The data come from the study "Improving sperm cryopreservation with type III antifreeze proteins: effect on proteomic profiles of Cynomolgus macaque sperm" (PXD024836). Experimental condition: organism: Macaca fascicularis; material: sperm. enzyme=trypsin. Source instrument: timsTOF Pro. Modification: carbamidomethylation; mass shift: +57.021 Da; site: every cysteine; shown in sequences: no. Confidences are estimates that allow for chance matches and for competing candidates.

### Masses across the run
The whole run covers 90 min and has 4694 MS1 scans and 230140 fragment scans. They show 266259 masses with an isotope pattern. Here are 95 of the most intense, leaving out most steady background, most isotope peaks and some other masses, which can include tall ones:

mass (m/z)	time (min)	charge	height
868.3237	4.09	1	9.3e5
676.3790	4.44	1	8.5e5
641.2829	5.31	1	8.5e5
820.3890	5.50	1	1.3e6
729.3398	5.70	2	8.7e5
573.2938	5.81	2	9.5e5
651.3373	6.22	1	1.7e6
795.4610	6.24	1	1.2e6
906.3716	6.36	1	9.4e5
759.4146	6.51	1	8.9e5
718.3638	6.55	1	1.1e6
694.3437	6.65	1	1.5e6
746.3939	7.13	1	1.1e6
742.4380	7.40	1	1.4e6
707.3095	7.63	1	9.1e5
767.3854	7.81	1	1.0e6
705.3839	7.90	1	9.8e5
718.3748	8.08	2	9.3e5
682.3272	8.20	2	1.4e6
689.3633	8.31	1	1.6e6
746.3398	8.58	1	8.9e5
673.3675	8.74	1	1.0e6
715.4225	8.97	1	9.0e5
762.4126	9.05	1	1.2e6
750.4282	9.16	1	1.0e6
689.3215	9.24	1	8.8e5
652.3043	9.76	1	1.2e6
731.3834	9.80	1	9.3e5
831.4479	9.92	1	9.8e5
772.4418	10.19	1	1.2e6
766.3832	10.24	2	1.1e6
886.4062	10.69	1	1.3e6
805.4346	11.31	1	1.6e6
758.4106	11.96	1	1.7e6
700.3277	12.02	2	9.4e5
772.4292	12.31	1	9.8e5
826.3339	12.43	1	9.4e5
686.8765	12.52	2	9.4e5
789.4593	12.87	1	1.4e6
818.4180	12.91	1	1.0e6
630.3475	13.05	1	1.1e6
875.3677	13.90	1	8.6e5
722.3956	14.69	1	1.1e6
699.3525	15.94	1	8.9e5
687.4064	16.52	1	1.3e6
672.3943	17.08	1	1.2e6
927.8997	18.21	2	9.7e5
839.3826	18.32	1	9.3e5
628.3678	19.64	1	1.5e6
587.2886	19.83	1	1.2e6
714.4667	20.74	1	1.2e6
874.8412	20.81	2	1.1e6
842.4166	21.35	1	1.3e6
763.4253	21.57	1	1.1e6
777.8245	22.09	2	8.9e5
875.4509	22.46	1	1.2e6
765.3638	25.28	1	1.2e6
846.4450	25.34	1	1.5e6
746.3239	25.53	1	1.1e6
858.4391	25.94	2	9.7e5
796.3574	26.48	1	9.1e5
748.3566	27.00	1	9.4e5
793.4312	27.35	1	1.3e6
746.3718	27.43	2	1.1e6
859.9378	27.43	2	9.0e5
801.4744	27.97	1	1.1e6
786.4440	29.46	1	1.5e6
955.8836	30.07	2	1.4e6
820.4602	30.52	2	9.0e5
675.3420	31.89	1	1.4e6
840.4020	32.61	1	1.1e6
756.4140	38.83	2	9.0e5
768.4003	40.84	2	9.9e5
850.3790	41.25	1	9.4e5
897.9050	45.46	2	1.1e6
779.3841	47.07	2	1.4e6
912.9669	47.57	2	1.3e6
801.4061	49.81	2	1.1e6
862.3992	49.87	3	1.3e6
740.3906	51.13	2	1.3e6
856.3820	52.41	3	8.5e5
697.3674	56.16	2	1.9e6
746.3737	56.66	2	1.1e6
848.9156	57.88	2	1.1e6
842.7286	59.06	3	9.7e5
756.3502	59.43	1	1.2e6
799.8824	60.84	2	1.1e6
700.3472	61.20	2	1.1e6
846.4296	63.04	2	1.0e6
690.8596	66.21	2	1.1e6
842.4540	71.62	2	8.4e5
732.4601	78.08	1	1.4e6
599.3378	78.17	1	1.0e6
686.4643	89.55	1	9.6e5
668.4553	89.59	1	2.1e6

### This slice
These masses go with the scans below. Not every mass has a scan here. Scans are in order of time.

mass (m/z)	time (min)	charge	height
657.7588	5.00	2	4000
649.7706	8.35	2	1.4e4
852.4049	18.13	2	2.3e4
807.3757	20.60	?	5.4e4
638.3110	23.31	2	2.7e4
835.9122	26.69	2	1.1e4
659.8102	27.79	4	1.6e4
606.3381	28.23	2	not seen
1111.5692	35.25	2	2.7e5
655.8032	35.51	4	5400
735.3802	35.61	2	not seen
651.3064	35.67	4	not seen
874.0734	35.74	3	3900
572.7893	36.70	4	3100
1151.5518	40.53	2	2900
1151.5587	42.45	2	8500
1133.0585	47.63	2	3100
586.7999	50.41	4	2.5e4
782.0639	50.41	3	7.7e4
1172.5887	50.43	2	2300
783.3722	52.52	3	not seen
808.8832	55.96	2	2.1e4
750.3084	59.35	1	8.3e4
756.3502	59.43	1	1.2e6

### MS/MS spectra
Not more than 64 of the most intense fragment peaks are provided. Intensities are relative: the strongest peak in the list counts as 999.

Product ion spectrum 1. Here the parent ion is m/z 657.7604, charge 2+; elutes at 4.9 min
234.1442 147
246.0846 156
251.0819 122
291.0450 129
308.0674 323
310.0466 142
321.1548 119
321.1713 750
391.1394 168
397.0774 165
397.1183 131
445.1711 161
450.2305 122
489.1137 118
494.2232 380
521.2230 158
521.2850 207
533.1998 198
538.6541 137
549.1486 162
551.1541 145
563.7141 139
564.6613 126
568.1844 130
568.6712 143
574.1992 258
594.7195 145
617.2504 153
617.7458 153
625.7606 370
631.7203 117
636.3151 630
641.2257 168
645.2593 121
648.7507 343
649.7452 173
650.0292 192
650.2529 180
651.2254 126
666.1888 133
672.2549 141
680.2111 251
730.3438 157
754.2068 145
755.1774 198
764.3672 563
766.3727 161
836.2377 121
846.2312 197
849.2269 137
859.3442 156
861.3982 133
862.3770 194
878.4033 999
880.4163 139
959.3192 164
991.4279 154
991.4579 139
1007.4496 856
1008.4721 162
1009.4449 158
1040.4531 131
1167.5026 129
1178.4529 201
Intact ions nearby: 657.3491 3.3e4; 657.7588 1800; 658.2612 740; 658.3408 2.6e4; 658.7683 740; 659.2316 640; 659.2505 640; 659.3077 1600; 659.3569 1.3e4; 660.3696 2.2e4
Interpreted peaks:
y2 +SK	234.1442
y3 +S	321.1713
y5 +SI	521.2850
y6 +D	636.3151
y7 +Q	764.3672
y8 +N	878.4033
y9 +E	1007.4496
y10 +C	1167.5026
b2 +M[+15.9949]C	308.0674
b4 +EN	551.1541
y8-NH3	861.3982
prec-CH4SO++	625.7606
prec-H2O++	648.7507
Match: M[+15.9949]CENQDSISSK 99%

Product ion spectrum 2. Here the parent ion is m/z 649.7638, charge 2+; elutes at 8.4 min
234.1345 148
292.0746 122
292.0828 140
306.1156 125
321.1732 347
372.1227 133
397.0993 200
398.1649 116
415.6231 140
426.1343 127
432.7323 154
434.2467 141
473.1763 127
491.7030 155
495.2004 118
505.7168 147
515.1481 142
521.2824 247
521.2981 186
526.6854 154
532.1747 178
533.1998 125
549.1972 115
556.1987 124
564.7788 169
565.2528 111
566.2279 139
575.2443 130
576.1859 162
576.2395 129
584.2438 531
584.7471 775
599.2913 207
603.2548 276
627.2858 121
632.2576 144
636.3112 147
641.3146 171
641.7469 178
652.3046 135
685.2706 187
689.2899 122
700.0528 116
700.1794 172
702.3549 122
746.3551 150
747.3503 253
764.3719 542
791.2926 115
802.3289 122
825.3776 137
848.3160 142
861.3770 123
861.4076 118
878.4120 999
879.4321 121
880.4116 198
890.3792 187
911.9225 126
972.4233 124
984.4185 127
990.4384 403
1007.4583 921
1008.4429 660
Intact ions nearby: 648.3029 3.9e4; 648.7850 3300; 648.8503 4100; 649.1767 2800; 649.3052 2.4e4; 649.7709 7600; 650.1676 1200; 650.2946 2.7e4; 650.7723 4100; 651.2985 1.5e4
Relative to scan 1, the neutral mass is about 15.99 Da lighter. The peaks in common include that scan's y3, y5, y6, y7, y8 and y9. Shifted by that mass: scan 1's b2 to 292.0746.
Interpreted peaks:
y3 +SSK	321.1732
y5 +SI	521.2824
y6 +D	636.3112
y7 +Q	764.3719
y8 +N	878.4120
y9 +E	1007.4583
y10++ +C	584.2438
b2 +MC	292.0746
y7-H2O	746.3551
y7-NH3	747.3503
y8-NH3	861.3770
y9-NH3	990.4384
y10-H2O++	575.2443
int. CENQ	532.1747
Match: MCENQDSISSK 99%

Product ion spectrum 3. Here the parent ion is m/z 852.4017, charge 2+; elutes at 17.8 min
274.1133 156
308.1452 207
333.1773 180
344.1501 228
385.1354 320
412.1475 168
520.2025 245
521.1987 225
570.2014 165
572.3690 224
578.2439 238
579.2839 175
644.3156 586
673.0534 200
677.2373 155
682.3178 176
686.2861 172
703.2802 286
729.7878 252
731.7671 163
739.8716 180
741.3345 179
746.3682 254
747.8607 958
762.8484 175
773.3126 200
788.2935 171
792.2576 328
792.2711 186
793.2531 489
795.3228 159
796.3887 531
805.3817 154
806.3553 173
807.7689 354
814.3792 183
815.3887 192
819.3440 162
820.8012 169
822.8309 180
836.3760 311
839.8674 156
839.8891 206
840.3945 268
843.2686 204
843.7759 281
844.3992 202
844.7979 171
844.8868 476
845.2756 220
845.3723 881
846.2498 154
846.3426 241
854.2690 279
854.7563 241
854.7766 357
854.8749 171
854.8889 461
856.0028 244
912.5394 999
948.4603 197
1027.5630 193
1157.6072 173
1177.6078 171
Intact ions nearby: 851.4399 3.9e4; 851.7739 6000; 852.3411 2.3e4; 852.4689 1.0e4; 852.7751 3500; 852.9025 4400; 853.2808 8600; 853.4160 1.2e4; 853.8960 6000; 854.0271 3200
Interpreted peaks:
y5	572.3690
y8 +PKD	912.5394
y9 +D	1027.5630
b4	385.1354
b6 +YE	677.2373
b7 +D	792.2711
Match: PGDDYEDPKDLQAIK 50%

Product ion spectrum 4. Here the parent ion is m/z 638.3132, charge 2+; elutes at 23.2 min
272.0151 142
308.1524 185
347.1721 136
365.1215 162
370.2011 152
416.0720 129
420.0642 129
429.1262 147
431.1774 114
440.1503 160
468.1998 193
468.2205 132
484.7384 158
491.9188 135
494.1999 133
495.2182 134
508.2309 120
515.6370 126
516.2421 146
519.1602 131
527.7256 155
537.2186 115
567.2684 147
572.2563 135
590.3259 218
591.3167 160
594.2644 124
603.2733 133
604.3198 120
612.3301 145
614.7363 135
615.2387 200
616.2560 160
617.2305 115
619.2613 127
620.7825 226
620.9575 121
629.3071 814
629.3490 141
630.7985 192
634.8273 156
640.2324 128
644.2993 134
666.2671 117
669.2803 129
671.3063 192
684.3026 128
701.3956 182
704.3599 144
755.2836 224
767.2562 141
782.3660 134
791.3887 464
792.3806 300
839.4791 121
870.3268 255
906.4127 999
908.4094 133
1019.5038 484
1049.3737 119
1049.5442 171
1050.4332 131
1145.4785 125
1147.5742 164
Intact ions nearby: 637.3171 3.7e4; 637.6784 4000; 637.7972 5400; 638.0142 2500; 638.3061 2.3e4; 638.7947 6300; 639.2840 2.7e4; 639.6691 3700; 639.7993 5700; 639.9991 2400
Interpreted peaks:
y5	590.3259
y6 +N	704.3599
y7 +S	791.3887
y8 +D	906.4127
y9 +L	1019.5038
y10 +Q	1147.5742
b3 +QQL	370.2011
b5 +DS	572.2563
b4-NH3	468.1998
b6-NH3	669.2803
b7-NH3	782.3660
prec-H2O++	629.3071
Match: QQLDSNLNSTR 99%

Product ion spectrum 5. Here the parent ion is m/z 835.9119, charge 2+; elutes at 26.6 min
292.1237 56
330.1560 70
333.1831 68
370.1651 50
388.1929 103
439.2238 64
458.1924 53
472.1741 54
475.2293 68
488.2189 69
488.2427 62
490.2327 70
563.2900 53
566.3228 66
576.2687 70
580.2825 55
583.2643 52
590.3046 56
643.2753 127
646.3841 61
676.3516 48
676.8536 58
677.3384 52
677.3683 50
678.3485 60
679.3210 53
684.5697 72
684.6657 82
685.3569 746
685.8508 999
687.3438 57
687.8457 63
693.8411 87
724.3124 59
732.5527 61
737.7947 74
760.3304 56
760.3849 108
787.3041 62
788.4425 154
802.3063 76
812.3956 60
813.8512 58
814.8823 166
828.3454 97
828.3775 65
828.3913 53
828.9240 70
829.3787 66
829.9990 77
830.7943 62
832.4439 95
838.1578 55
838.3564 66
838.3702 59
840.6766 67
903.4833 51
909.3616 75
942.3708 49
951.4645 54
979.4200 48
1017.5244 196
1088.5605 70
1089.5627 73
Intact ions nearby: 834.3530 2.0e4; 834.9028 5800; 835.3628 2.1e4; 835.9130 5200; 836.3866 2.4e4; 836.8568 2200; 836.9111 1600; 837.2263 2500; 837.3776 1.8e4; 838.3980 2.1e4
Interpreted peaks:
y3 +ASR	333.1831
y6 +LSL	646.3841
y8 +GE	832.4439
y9 +A	903.4833
y10 +N	1017.5244
y11 +A	1088.5605
y14++ +PPS	685.3569
b6	583.2643
y14-H2O++	676.3516
y14-H2O++ isotope	676.8536
y11 isotope	1089.5627
Match: ATEPPSANAGELSLASR 90%

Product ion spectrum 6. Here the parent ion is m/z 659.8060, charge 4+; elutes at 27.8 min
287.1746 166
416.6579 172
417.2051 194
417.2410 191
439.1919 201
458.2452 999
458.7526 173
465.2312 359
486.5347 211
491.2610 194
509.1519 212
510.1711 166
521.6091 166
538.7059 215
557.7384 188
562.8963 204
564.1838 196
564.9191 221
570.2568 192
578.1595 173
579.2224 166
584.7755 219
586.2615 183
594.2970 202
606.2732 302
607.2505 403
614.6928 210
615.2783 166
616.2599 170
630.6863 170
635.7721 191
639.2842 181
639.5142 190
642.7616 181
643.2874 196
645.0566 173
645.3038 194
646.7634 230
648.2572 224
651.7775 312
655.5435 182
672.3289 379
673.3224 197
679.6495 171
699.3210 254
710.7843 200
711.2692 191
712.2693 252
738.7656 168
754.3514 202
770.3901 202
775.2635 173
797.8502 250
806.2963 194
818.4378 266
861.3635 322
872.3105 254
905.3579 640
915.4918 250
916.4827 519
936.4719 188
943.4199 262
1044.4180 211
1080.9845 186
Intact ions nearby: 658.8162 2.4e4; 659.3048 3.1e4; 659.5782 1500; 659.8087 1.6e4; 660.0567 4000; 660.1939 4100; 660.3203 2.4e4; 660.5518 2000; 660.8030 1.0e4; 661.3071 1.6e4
Interpreted peaks:
y7	818.4378
y8 +P	915.4918
y8++	458.2452
b4	439.1919
b14++	861.3635
b16+++ +PP	639.2842
b5-H2O	607.2505
b7-NH3++	417.2051
b8-H2O++	465.2312
prec-NH3++++	655.5435
int. PWNDM[+15.9949]D	775.2635
Match: ETAHWKPPPWNDM[+15.9949]DPPKDTMVK 60%

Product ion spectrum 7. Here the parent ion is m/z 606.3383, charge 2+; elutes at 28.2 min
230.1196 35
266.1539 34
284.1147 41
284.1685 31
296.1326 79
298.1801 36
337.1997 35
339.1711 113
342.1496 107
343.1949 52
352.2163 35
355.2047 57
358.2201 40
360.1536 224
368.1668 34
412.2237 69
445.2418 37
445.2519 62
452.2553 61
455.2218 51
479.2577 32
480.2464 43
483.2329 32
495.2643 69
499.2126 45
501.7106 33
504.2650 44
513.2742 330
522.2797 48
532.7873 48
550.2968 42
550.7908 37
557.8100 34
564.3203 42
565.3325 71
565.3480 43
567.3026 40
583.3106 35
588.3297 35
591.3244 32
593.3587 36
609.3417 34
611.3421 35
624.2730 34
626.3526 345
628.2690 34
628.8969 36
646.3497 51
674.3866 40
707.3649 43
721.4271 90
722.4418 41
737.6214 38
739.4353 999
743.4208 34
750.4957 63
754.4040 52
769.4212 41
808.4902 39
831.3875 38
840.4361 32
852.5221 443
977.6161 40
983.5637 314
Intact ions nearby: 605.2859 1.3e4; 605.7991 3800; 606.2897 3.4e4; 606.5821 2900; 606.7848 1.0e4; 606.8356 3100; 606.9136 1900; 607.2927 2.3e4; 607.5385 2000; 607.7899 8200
Interpreted peaks:
y2 +HK	284.1685
y3 +A	355.2047
y4 +G	412.2237
y5 +T	513.2742
y6 +I	626.3526
y7 +L	739.4353
y8 +I	852.5221
y9 +M	983.5637
b3 +EVM	360.1536
y5-H2O	495.2643
y7-H2O	721.4271
b3-H2O	342.1496
b4-H2O	455.2218
int. ITGA	343.1949
Match: EVMILITGAHK 99%

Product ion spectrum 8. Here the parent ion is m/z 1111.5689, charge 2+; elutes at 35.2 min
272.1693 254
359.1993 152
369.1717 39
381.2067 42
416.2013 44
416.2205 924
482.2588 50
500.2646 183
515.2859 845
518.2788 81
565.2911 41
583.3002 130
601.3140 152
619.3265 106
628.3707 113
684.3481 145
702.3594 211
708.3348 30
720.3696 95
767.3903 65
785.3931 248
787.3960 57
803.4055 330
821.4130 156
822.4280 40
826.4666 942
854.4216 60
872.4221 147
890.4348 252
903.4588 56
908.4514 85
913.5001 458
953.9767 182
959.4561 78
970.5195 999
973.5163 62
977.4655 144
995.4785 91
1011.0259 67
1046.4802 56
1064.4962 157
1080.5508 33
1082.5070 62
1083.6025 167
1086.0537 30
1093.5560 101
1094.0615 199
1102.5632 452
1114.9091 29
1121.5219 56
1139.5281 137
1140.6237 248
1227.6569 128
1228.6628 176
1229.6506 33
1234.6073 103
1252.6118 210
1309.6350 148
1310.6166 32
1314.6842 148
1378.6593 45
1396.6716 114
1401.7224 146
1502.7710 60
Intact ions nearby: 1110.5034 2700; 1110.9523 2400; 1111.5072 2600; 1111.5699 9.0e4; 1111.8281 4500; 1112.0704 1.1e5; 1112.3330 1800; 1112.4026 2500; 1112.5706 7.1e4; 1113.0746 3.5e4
Interpreted peaks:
y2 +PR	272.1693
y3 +S	359.1993
y4 +G	416.2205
y5 +V	515.2859
y6 +I	628.3707
y8 +PT	826.4666
y9 +S	913.5001
y10 +G	970.5195
y11 +L	1083.6025
y12 +G	1140.6237
y13 +S	1227.6569
y14 +S	1314.6842
y15 +S	1401.7224
y16 +T	1502.7710
y19++ +TTT	903.4588
y20++ +T	953.9767
b5	518.2788
b6 +T	619.3265
b7 +T	720.3696
b8 +T	821.4130
b9 +S	908.4514
b10 +S	995.4785
b11 +S	1082.5070
b12 +G	1139.5281
b13 +L	1252.6118
b14 +G	1309.6350
b15 +S	1396.6716
b5-H2O	500.2646
b6-H2O	601.3140
b7-H2O	702.3594
b8-H2O	803.4055
b9-H2O	890.4348
b10-H2O	977.4655
b11-H2O	1064.4962
b12-H2O	1121.5219
b13-H2O	1234.6073
b15-H2O	1378.6593
prec-H2O++	1102.5632
y13 isotope	1228.6628
Match: TTITTTTTSSSGLGSPTIVGSPR 99%

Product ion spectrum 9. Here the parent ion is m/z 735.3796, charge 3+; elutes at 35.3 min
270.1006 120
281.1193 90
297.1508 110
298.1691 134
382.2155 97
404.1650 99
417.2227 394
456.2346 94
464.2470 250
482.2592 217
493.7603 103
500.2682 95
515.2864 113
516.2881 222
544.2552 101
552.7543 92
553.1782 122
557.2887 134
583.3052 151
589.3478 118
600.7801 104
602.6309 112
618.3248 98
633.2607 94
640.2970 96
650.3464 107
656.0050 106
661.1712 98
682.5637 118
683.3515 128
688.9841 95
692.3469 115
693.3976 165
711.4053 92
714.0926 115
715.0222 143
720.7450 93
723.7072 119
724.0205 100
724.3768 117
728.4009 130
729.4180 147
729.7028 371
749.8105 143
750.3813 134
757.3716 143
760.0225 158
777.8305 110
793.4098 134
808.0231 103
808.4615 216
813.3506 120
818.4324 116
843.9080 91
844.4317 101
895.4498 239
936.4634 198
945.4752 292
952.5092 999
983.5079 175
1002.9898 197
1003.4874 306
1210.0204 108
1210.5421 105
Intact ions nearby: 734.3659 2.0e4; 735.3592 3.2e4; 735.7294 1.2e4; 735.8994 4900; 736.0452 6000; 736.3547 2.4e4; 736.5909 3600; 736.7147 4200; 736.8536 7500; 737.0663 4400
Interpreted peaks:
y5	515.2864
y7 +T[-18.0106]I	711.4053
y8 +P	808.4615
y10 +GS	952.5092
y17++	793.4098
y7-H2O	693.3976
y15-H2O++	683.3515
y20-NH3++	936.4634
b3-H2O	298.1691
b5-H2O	500.2682
prec-NH3+++	729.7028
Match: TTITTTTTSSSGLGSPT[-18.0106]IVGSPR 30%; alternatively TTITTTTTSSSGLGS[-18.0106]PTIVGSPR 5%

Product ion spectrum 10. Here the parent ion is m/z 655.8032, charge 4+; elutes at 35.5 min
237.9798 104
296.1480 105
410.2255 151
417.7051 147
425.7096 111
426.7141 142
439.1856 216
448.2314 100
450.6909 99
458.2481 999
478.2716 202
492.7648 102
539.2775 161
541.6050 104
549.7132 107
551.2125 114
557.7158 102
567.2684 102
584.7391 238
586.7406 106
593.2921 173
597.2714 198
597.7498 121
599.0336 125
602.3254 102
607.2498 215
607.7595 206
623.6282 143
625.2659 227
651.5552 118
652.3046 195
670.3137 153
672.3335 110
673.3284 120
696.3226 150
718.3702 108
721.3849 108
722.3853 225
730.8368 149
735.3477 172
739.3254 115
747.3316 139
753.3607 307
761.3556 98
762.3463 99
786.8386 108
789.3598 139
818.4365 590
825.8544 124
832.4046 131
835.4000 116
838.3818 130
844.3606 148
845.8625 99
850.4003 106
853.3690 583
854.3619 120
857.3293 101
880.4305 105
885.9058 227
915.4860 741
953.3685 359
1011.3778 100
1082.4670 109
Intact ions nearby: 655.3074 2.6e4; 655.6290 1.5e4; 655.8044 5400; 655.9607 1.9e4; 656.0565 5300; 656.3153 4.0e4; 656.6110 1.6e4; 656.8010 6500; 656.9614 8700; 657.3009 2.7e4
Interpreted peaks:
y5	593.2921
y6 +K	721.3849
y7 +P	818.4365
y8 +P	915.4860
y8++	458.2481
y15++	885.9058
b4	439.1856
b5 +W	625.2659
b6 +K	753.3607
b7++ +P	425.7096
b14++	853.3690
b6-H2O	735.3477
b7-H2O	832.4046
b14-H2O++	844.3606
a5	597.2714
prec-NH3++++	651.5552
int. PPKDT	539.2775
int. PPKDTM	670.3137
int. PKDTMV	672.3335
Match: ETAHWKPPPWNDMDPPKDTMVK 90%

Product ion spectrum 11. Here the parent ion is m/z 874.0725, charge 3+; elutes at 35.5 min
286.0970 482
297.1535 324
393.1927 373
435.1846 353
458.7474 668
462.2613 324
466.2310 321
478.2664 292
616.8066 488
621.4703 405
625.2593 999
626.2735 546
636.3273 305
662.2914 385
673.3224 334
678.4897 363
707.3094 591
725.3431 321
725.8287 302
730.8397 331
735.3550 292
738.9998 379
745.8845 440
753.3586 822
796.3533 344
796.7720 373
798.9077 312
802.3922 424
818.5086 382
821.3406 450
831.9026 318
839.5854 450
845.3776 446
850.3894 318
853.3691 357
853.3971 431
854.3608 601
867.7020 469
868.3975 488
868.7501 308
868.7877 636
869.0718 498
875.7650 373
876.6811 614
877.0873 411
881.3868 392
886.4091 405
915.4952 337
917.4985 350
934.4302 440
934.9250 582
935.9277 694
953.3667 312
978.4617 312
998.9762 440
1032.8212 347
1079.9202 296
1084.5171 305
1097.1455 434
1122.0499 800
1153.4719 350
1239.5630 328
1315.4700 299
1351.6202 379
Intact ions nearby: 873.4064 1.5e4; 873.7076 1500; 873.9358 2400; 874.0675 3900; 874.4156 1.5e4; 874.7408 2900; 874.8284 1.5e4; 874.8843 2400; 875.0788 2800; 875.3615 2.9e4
Same neutral mass as scan 10, in a different charge state and at about the same time. Shared peaks include scan 10's b5, b6, b14++ and y8.
Interpreted peaks:
y4	478.2664
y5++ +D	297.1535
y8 +PPK	915.4952
y16++	934.4302
b5	625.2593
b6 +K	753.3586
b14++	853.3691
b6-H2O	735.3550
prec-NH3+++	868.3975
y16++ isotope	934.9250
Match: ETAHWKPPPWNDMDPPKDTMVK 60%

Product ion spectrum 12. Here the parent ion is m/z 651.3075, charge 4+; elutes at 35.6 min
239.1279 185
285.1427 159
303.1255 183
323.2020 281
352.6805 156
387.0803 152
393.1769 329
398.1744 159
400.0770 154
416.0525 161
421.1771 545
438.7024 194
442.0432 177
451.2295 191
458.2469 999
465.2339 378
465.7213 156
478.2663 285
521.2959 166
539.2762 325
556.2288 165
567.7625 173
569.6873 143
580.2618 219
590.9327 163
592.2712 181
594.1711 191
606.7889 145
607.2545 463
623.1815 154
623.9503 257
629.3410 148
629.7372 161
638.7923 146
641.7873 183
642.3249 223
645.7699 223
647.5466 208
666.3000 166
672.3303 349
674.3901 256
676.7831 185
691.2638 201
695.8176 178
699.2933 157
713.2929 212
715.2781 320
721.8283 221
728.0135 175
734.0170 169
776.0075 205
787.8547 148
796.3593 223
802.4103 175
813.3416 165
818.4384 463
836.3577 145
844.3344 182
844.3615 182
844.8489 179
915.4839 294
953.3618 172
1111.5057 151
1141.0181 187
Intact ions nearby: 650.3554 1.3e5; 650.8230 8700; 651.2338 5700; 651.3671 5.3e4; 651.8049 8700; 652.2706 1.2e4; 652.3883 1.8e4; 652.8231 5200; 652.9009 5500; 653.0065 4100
Interpreted peaks:
y4	478.2663
y7 +PKD	818.4384
y8 +P	915.4839
y8++	458.2469
y11++ +DMD	638.7923
y12++ +N	695.8176
y15+++ +PPW	590.9327
y18+++ +WKP	728.0135
b4	421.1771
b5 +W	607.2545
b8++ +KPP	465.2339
b10++ +PW	606.7889
b14++	844.3615
y6-NH3++	352.6805
int. KPP	323.2020
int. PPKDT	539.2762
int. PKDTMV	672.3303
Match: [-18.0106]-ETAHWKPPPWNDMDPPKDTMVK 35%

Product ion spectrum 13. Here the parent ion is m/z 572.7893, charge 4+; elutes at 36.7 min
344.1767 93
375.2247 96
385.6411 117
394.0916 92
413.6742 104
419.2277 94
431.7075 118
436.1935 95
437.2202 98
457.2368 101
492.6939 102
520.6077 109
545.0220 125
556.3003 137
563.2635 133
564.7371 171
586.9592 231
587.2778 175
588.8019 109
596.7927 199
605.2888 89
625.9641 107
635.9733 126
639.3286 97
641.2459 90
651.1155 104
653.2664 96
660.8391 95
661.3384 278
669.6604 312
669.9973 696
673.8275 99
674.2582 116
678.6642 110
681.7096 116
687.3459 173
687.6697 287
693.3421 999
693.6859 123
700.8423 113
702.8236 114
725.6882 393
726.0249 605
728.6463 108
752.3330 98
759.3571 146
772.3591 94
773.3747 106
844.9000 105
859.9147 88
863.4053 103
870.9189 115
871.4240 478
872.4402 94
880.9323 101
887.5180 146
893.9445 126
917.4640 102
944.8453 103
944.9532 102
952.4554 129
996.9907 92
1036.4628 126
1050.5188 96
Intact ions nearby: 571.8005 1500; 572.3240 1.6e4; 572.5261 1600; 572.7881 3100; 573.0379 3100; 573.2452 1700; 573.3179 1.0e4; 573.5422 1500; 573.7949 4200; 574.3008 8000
Interpreted peaks:
y8	887.5180
b5	587.2778
b7-H2O	872.4402
Match: DTEQIFREGPVEIGLPCSIK 25%

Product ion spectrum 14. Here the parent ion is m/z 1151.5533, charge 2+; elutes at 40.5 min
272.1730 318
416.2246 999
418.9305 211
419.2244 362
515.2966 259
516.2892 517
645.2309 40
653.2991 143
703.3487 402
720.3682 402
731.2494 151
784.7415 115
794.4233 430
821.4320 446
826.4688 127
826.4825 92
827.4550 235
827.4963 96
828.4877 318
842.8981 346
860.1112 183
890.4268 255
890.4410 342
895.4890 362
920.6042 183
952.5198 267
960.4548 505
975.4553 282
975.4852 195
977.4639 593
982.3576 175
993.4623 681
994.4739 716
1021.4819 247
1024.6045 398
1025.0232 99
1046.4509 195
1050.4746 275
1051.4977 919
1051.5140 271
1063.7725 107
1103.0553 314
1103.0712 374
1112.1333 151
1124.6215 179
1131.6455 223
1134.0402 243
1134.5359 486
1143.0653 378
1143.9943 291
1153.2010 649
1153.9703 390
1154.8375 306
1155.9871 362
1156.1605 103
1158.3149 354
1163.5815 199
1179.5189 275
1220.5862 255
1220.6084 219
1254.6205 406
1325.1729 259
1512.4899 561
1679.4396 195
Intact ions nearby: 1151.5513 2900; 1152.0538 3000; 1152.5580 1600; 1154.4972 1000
Relative to scan 8, the neutral mass is about 79.97 Da heavier. Recurring here: that scan's b7, b8, y2, y4, y5 and y8. Shifted by that mass: scan 8's y9 to 993.4623, y11 to 1163.5815, y12 to 1220.6084.
Interpreted peaks:
y2 +PR	272.1730
y4 +GS	416.2246
y5 +V	515.2966
y8 +PTI	826.4825
y9 +S[+79.9663]	993.4623
y11 +LG	1163.5815
y12 +G	1220.6084
b7	720.3682
b8 +T	821.4320
y9-H3PO4	895.4890
y9-H2O	975.4553
y10-H3PO4	952.5198
b9-H2O	890.4410
b10-H2O	977.4639
prec-NH3++	1143.0653
y9 isotope	994.4739
Match: TTITTTTTSSSGLGS[+79.9663]PTIVGSPR 85%

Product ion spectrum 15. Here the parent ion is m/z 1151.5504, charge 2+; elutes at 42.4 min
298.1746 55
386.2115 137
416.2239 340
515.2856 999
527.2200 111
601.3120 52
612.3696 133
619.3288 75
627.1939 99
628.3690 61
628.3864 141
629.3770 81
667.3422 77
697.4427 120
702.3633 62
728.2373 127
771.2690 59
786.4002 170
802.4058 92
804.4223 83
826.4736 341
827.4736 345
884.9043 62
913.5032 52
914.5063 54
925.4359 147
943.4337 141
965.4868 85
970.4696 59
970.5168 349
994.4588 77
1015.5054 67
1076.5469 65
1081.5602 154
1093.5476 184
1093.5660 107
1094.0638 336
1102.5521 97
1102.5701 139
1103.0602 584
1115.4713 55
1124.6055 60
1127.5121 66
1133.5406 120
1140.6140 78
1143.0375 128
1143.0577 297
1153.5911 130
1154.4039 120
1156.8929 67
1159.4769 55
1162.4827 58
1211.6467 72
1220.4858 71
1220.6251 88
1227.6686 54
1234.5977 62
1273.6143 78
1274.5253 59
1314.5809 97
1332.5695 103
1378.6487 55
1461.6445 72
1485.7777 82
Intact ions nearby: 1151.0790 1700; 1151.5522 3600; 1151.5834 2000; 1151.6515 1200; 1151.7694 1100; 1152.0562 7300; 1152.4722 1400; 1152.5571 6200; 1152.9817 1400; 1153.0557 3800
Interpreted peaks:
y4	416.2239
y5 +V	515.2856
y6 +I	628.3864
y8 +PT	826.4736
y9 +S	913.5032
y10 +G	970.5168
y12 +GL	1140.6140
y13 +S	1227.6686
y19++	943.4337
b6	619.3288
b11	1162.4827
b13 +GL	1332.5695
b3-H2O	298.1746
b6-H2O	601.3120
b7-H2O	702.3633
b13-H3PO4	1234.5977
b13-H2O	1314.5809
b15-H3PO4	1378.6487
prec-H3PO4++	1102.5701
prec-NH3++	1143.0577
y8 isotope	827.4736
y9 isotope	914.5063
Match: TTITTTTTS[+79.9663]SSGLGSPTIVGSPR 25%; alternatively TTITTTTTSS[+79.9663]SGLGSPTIVGSPR 20%; alternatively TTITTTTT[+79.9663]SSSGLGSPTIVGSPR 15%; alternatively TTITTTT[+79.9663]TSSSGLGSPTIVGSPR 10%

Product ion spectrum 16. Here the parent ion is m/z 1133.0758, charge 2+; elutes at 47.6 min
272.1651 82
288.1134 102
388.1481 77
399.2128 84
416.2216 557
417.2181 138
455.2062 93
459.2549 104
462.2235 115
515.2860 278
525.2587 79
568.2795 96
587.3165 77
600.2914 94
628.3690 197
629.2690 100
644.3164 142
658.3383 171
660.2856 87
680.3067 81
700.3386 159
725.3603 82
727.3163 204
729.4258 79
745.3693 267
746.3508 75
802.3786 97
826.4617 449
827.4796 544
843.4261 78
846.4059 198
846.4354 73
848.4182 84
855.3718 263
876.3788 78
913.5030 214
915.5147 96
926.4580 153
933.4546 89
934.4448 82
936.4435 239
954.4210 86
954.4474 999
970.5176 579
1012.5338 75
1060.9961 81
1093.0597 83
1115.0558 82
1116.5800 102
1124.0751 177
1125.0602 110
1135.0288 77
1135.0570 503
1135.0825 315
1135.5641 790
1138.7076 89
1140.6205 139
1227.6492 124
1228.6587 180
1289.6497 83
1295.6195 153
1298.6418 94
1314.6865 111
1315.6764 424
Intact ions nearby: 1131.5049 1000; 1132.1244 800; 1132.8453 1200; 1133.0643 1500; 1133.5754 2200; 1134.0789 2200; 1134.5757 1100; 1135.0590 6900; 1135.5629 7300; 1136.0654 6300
Interpreted peaks:
y2 +PR	272.1651
y4 +GS	416.2216
y5 +V	515.2860
y6 +I	628.3690
y7 +T	729.4258
y8 +P	826.4617
y9 +S	913.5030
y10 +G	970.5176
y12 +GL	1140.6205
y13 +S	1227.6492
y14 +S	1314.6865
b13	1295.6195
b6-H2O	644.3164
b7-H2O	745.3693
b8-H2O	846.4059
b9-H2O	933.4546
prec-H2O++	1124.0751
y13 isotope	1228.6587
Match: [+43.0058]-TTITTTTTSSSGLGSPTIVGSPR 30%

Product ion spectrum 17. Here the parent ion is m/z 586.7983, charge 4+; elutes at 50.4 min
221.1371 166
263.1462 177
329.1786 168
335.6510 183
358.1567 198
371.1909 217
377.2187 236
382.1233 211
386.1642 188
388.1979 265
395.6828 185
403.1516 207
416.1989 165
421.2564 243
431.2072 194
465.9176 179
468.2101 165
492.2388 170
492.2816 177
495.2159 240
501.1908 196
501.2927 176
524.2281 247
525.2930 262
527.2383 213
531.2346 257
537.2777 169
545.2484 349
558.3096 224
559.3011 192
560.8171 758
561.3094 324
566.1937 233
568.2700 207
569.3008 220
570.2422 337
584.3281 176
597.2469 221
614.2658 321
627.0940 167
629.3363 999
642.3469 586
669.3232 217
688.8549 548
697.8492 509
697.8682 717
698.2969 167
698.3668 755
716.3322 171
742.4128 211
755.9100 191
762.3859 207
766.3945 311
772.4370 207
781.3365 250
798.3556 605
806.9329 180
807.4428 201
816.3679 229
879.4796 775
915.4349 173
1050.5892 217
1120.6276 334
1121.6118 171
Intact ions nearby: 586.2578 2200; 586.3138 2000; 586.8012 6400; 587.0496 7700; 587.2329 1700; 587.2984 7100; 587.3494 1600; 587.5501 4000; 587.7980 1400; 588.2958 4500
Interpreted peaks:
y4	492.2816
y5 +H	629.3363
y6 +H	766.3945
y7 +L	879.4796
y9++ +GL	525.2930
y10 +A	1120.6276
y10++	560.8171
y11++ +Y	642.3469
y13++ +VQ	755.9100
b4	431.2072
b5 +N	545.2484
y12-NH3++	697.8682
b5-H2O	527.2383
b6-H2O	614.2658
b8-H2O	816.3679
b9-H2O	915.4349
int. TVQ	329.1786
int. TVQY	492.2388
int. LLHH	501.2927
y12-NH3++ isotope	698.3668
Match: TTLDNSTTVQYAGLLHHLTMK 99%

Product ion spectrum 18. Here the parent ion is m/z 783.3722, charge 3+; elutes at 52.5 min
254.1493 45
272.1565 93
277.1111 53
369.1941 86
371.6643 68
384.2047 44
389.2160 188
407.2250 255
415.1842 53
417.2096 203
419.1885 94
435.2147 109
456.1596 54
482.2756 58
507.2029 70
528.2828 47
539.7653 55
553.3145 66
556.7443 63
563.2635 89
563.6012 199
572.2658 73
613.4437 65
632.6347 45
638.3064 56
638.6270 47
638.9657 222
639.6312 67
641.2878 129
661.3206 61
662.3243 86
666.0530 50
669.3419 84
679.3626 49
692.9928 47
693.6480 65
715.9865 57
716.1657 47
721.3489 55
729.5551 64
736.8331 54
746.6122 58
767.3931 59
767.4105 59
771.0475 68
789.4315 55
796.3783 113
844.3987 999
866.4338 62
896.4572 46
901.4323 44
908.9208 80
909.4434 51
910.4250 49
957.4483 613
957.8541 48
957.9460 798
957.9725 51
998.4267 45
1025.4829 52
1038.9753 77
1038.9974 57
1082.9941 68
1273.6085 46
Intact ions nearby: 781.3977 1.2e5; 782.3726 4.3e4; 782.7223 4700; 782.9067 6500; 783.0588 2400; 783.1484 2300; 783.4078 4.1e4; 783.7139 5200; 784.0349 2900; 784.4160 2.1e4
Interpreted peaks:
y3 +GHR	369.1941
y4 +L	482.2756
y5 +A	553.3145
y7 +VD	767.4105
y7++	384.2047
y8 +E	896.4572
y9 +E	1025.4829
y11 +TF	1273.6085
y15++	844.3987
y16++ +E	908.9208
y17++ +P	957.4483
y18++ +Y	1038.9974
b3 +LAS	272.1565
b4 +Y	435.2147
b6 +PE	661.3206
b3-H2O	254.1493
b4-H2O	417.2096
a4	407.2250
int. ASYP	419.1885
int. TFEE	507.2029
int. PEPPGY	641.2878
y17++ isotope	957.9460
Match: LASYPEPPGYTFEEVDALGHR 99%

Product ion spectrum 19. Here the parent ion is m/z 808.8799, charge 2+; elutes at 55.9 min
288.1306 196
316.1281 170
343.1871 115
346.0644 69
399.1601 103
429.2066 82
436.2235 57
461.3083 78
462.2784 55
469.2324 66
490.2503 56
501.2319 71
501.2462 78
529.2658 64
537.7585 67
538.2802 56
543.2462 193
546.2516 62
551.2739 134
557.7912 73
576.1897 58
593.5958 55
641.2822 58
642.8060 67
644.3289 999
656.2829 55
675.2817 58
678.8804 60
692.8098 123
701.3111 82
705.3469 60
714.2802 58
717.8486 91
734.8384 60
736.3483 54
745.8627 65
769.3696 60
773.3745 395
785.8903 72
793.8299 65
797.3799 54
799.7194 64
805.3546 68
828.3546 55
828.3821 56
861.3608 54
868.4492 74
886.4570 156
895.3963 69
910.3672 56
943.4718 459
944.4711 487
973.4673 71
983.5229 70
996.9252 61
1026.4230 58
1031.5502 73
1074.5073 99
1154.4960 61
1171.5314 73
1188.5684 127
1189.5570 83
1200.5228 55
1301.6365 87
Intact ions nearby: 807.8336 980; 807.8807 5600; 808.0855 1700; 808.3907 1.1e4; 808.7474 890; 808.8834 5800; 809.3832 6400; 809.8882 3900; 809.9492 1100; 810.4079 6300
Interpreted peaks:
y4	490.2503
y6 +PG	644.3289
y7 +E	773.3745
y8 +L	886.4570
y9 +G	943.4718
y10 +M	1074.5073
y10++	537.7585
y11 +N	1188.5684
y12 +I	1301.6365
b2 +EW	316.1281
b3 +I	429.2066
b4 +N	543.2462
y5-H2O	529.2658
y8-H2O	868.4492
y11-NH3	1171.5314
y12-NH3++	642.8060
b5-H2O	656.2829
b6-NH3	714.2802
a2	288.1306
y9 isotope	944.4711
Match: EWINMGLEPGSLDR 99%

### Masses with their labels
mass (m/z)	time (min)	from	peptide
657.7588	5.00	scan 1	M[+15.9949]CENQDSISSK
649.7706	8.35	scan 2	MCENQDSISSK
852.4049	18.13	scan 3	PGDDYEDPKDLQAIK (only a guess)
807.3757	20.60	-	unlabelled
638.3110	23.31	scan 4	QQLDSNLNSTR
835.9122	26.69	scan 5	ATEPPSANAGELSLASR
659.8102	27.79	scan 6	ETAHWKPPPWNDM[+15.9949]DPPKDTMVK (uncertain)
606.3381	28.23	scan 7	EVMILITGAHK
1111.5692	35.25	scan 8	TTITTTTTSSSGLGSPTIVGSPR
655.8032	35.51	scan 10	ETAHWKPPPWNDMDPPKDTMVK
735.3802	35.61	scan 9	TTITTTTTSSSGLGSPT[-18.0106]IVGSPR (only a guess)
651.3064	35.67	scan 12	[-18.0106]-ETAHWKPPPWNDMDPPKDTMVK (only a guess)
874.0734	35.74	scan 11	ETAHWKPPPWNDMDPPKDTMVK (uncertain)
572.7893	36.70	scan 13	DTEQIFREGPVEIGLPCSIK (only a guess)
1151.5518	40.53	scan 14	TTITTTTTSSSGLGS[+79.9663]PTIVGSPR
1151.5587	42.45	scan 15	TTITTTTTS[+79.9663]SSGLGSPTIVGSPR (only a guess)
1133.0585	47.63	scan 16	[+43.0058]-TTITTTTTSSSGLGSPTIVGSPR (only a guess)
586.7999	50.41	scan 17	TTLDNSTTVQYAGLLHHLTMK
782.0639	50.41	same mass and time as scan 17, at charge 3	TTLDNSTTVQYAGLLHHLTMK
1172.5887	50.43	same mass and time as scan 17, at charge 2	TTLDNSTTVQYAGLLHHLTMK
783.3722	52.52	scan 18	LASYPEPPGYTFEEVDALGHR
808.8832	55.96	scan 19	EWINMGLEPGSLDR
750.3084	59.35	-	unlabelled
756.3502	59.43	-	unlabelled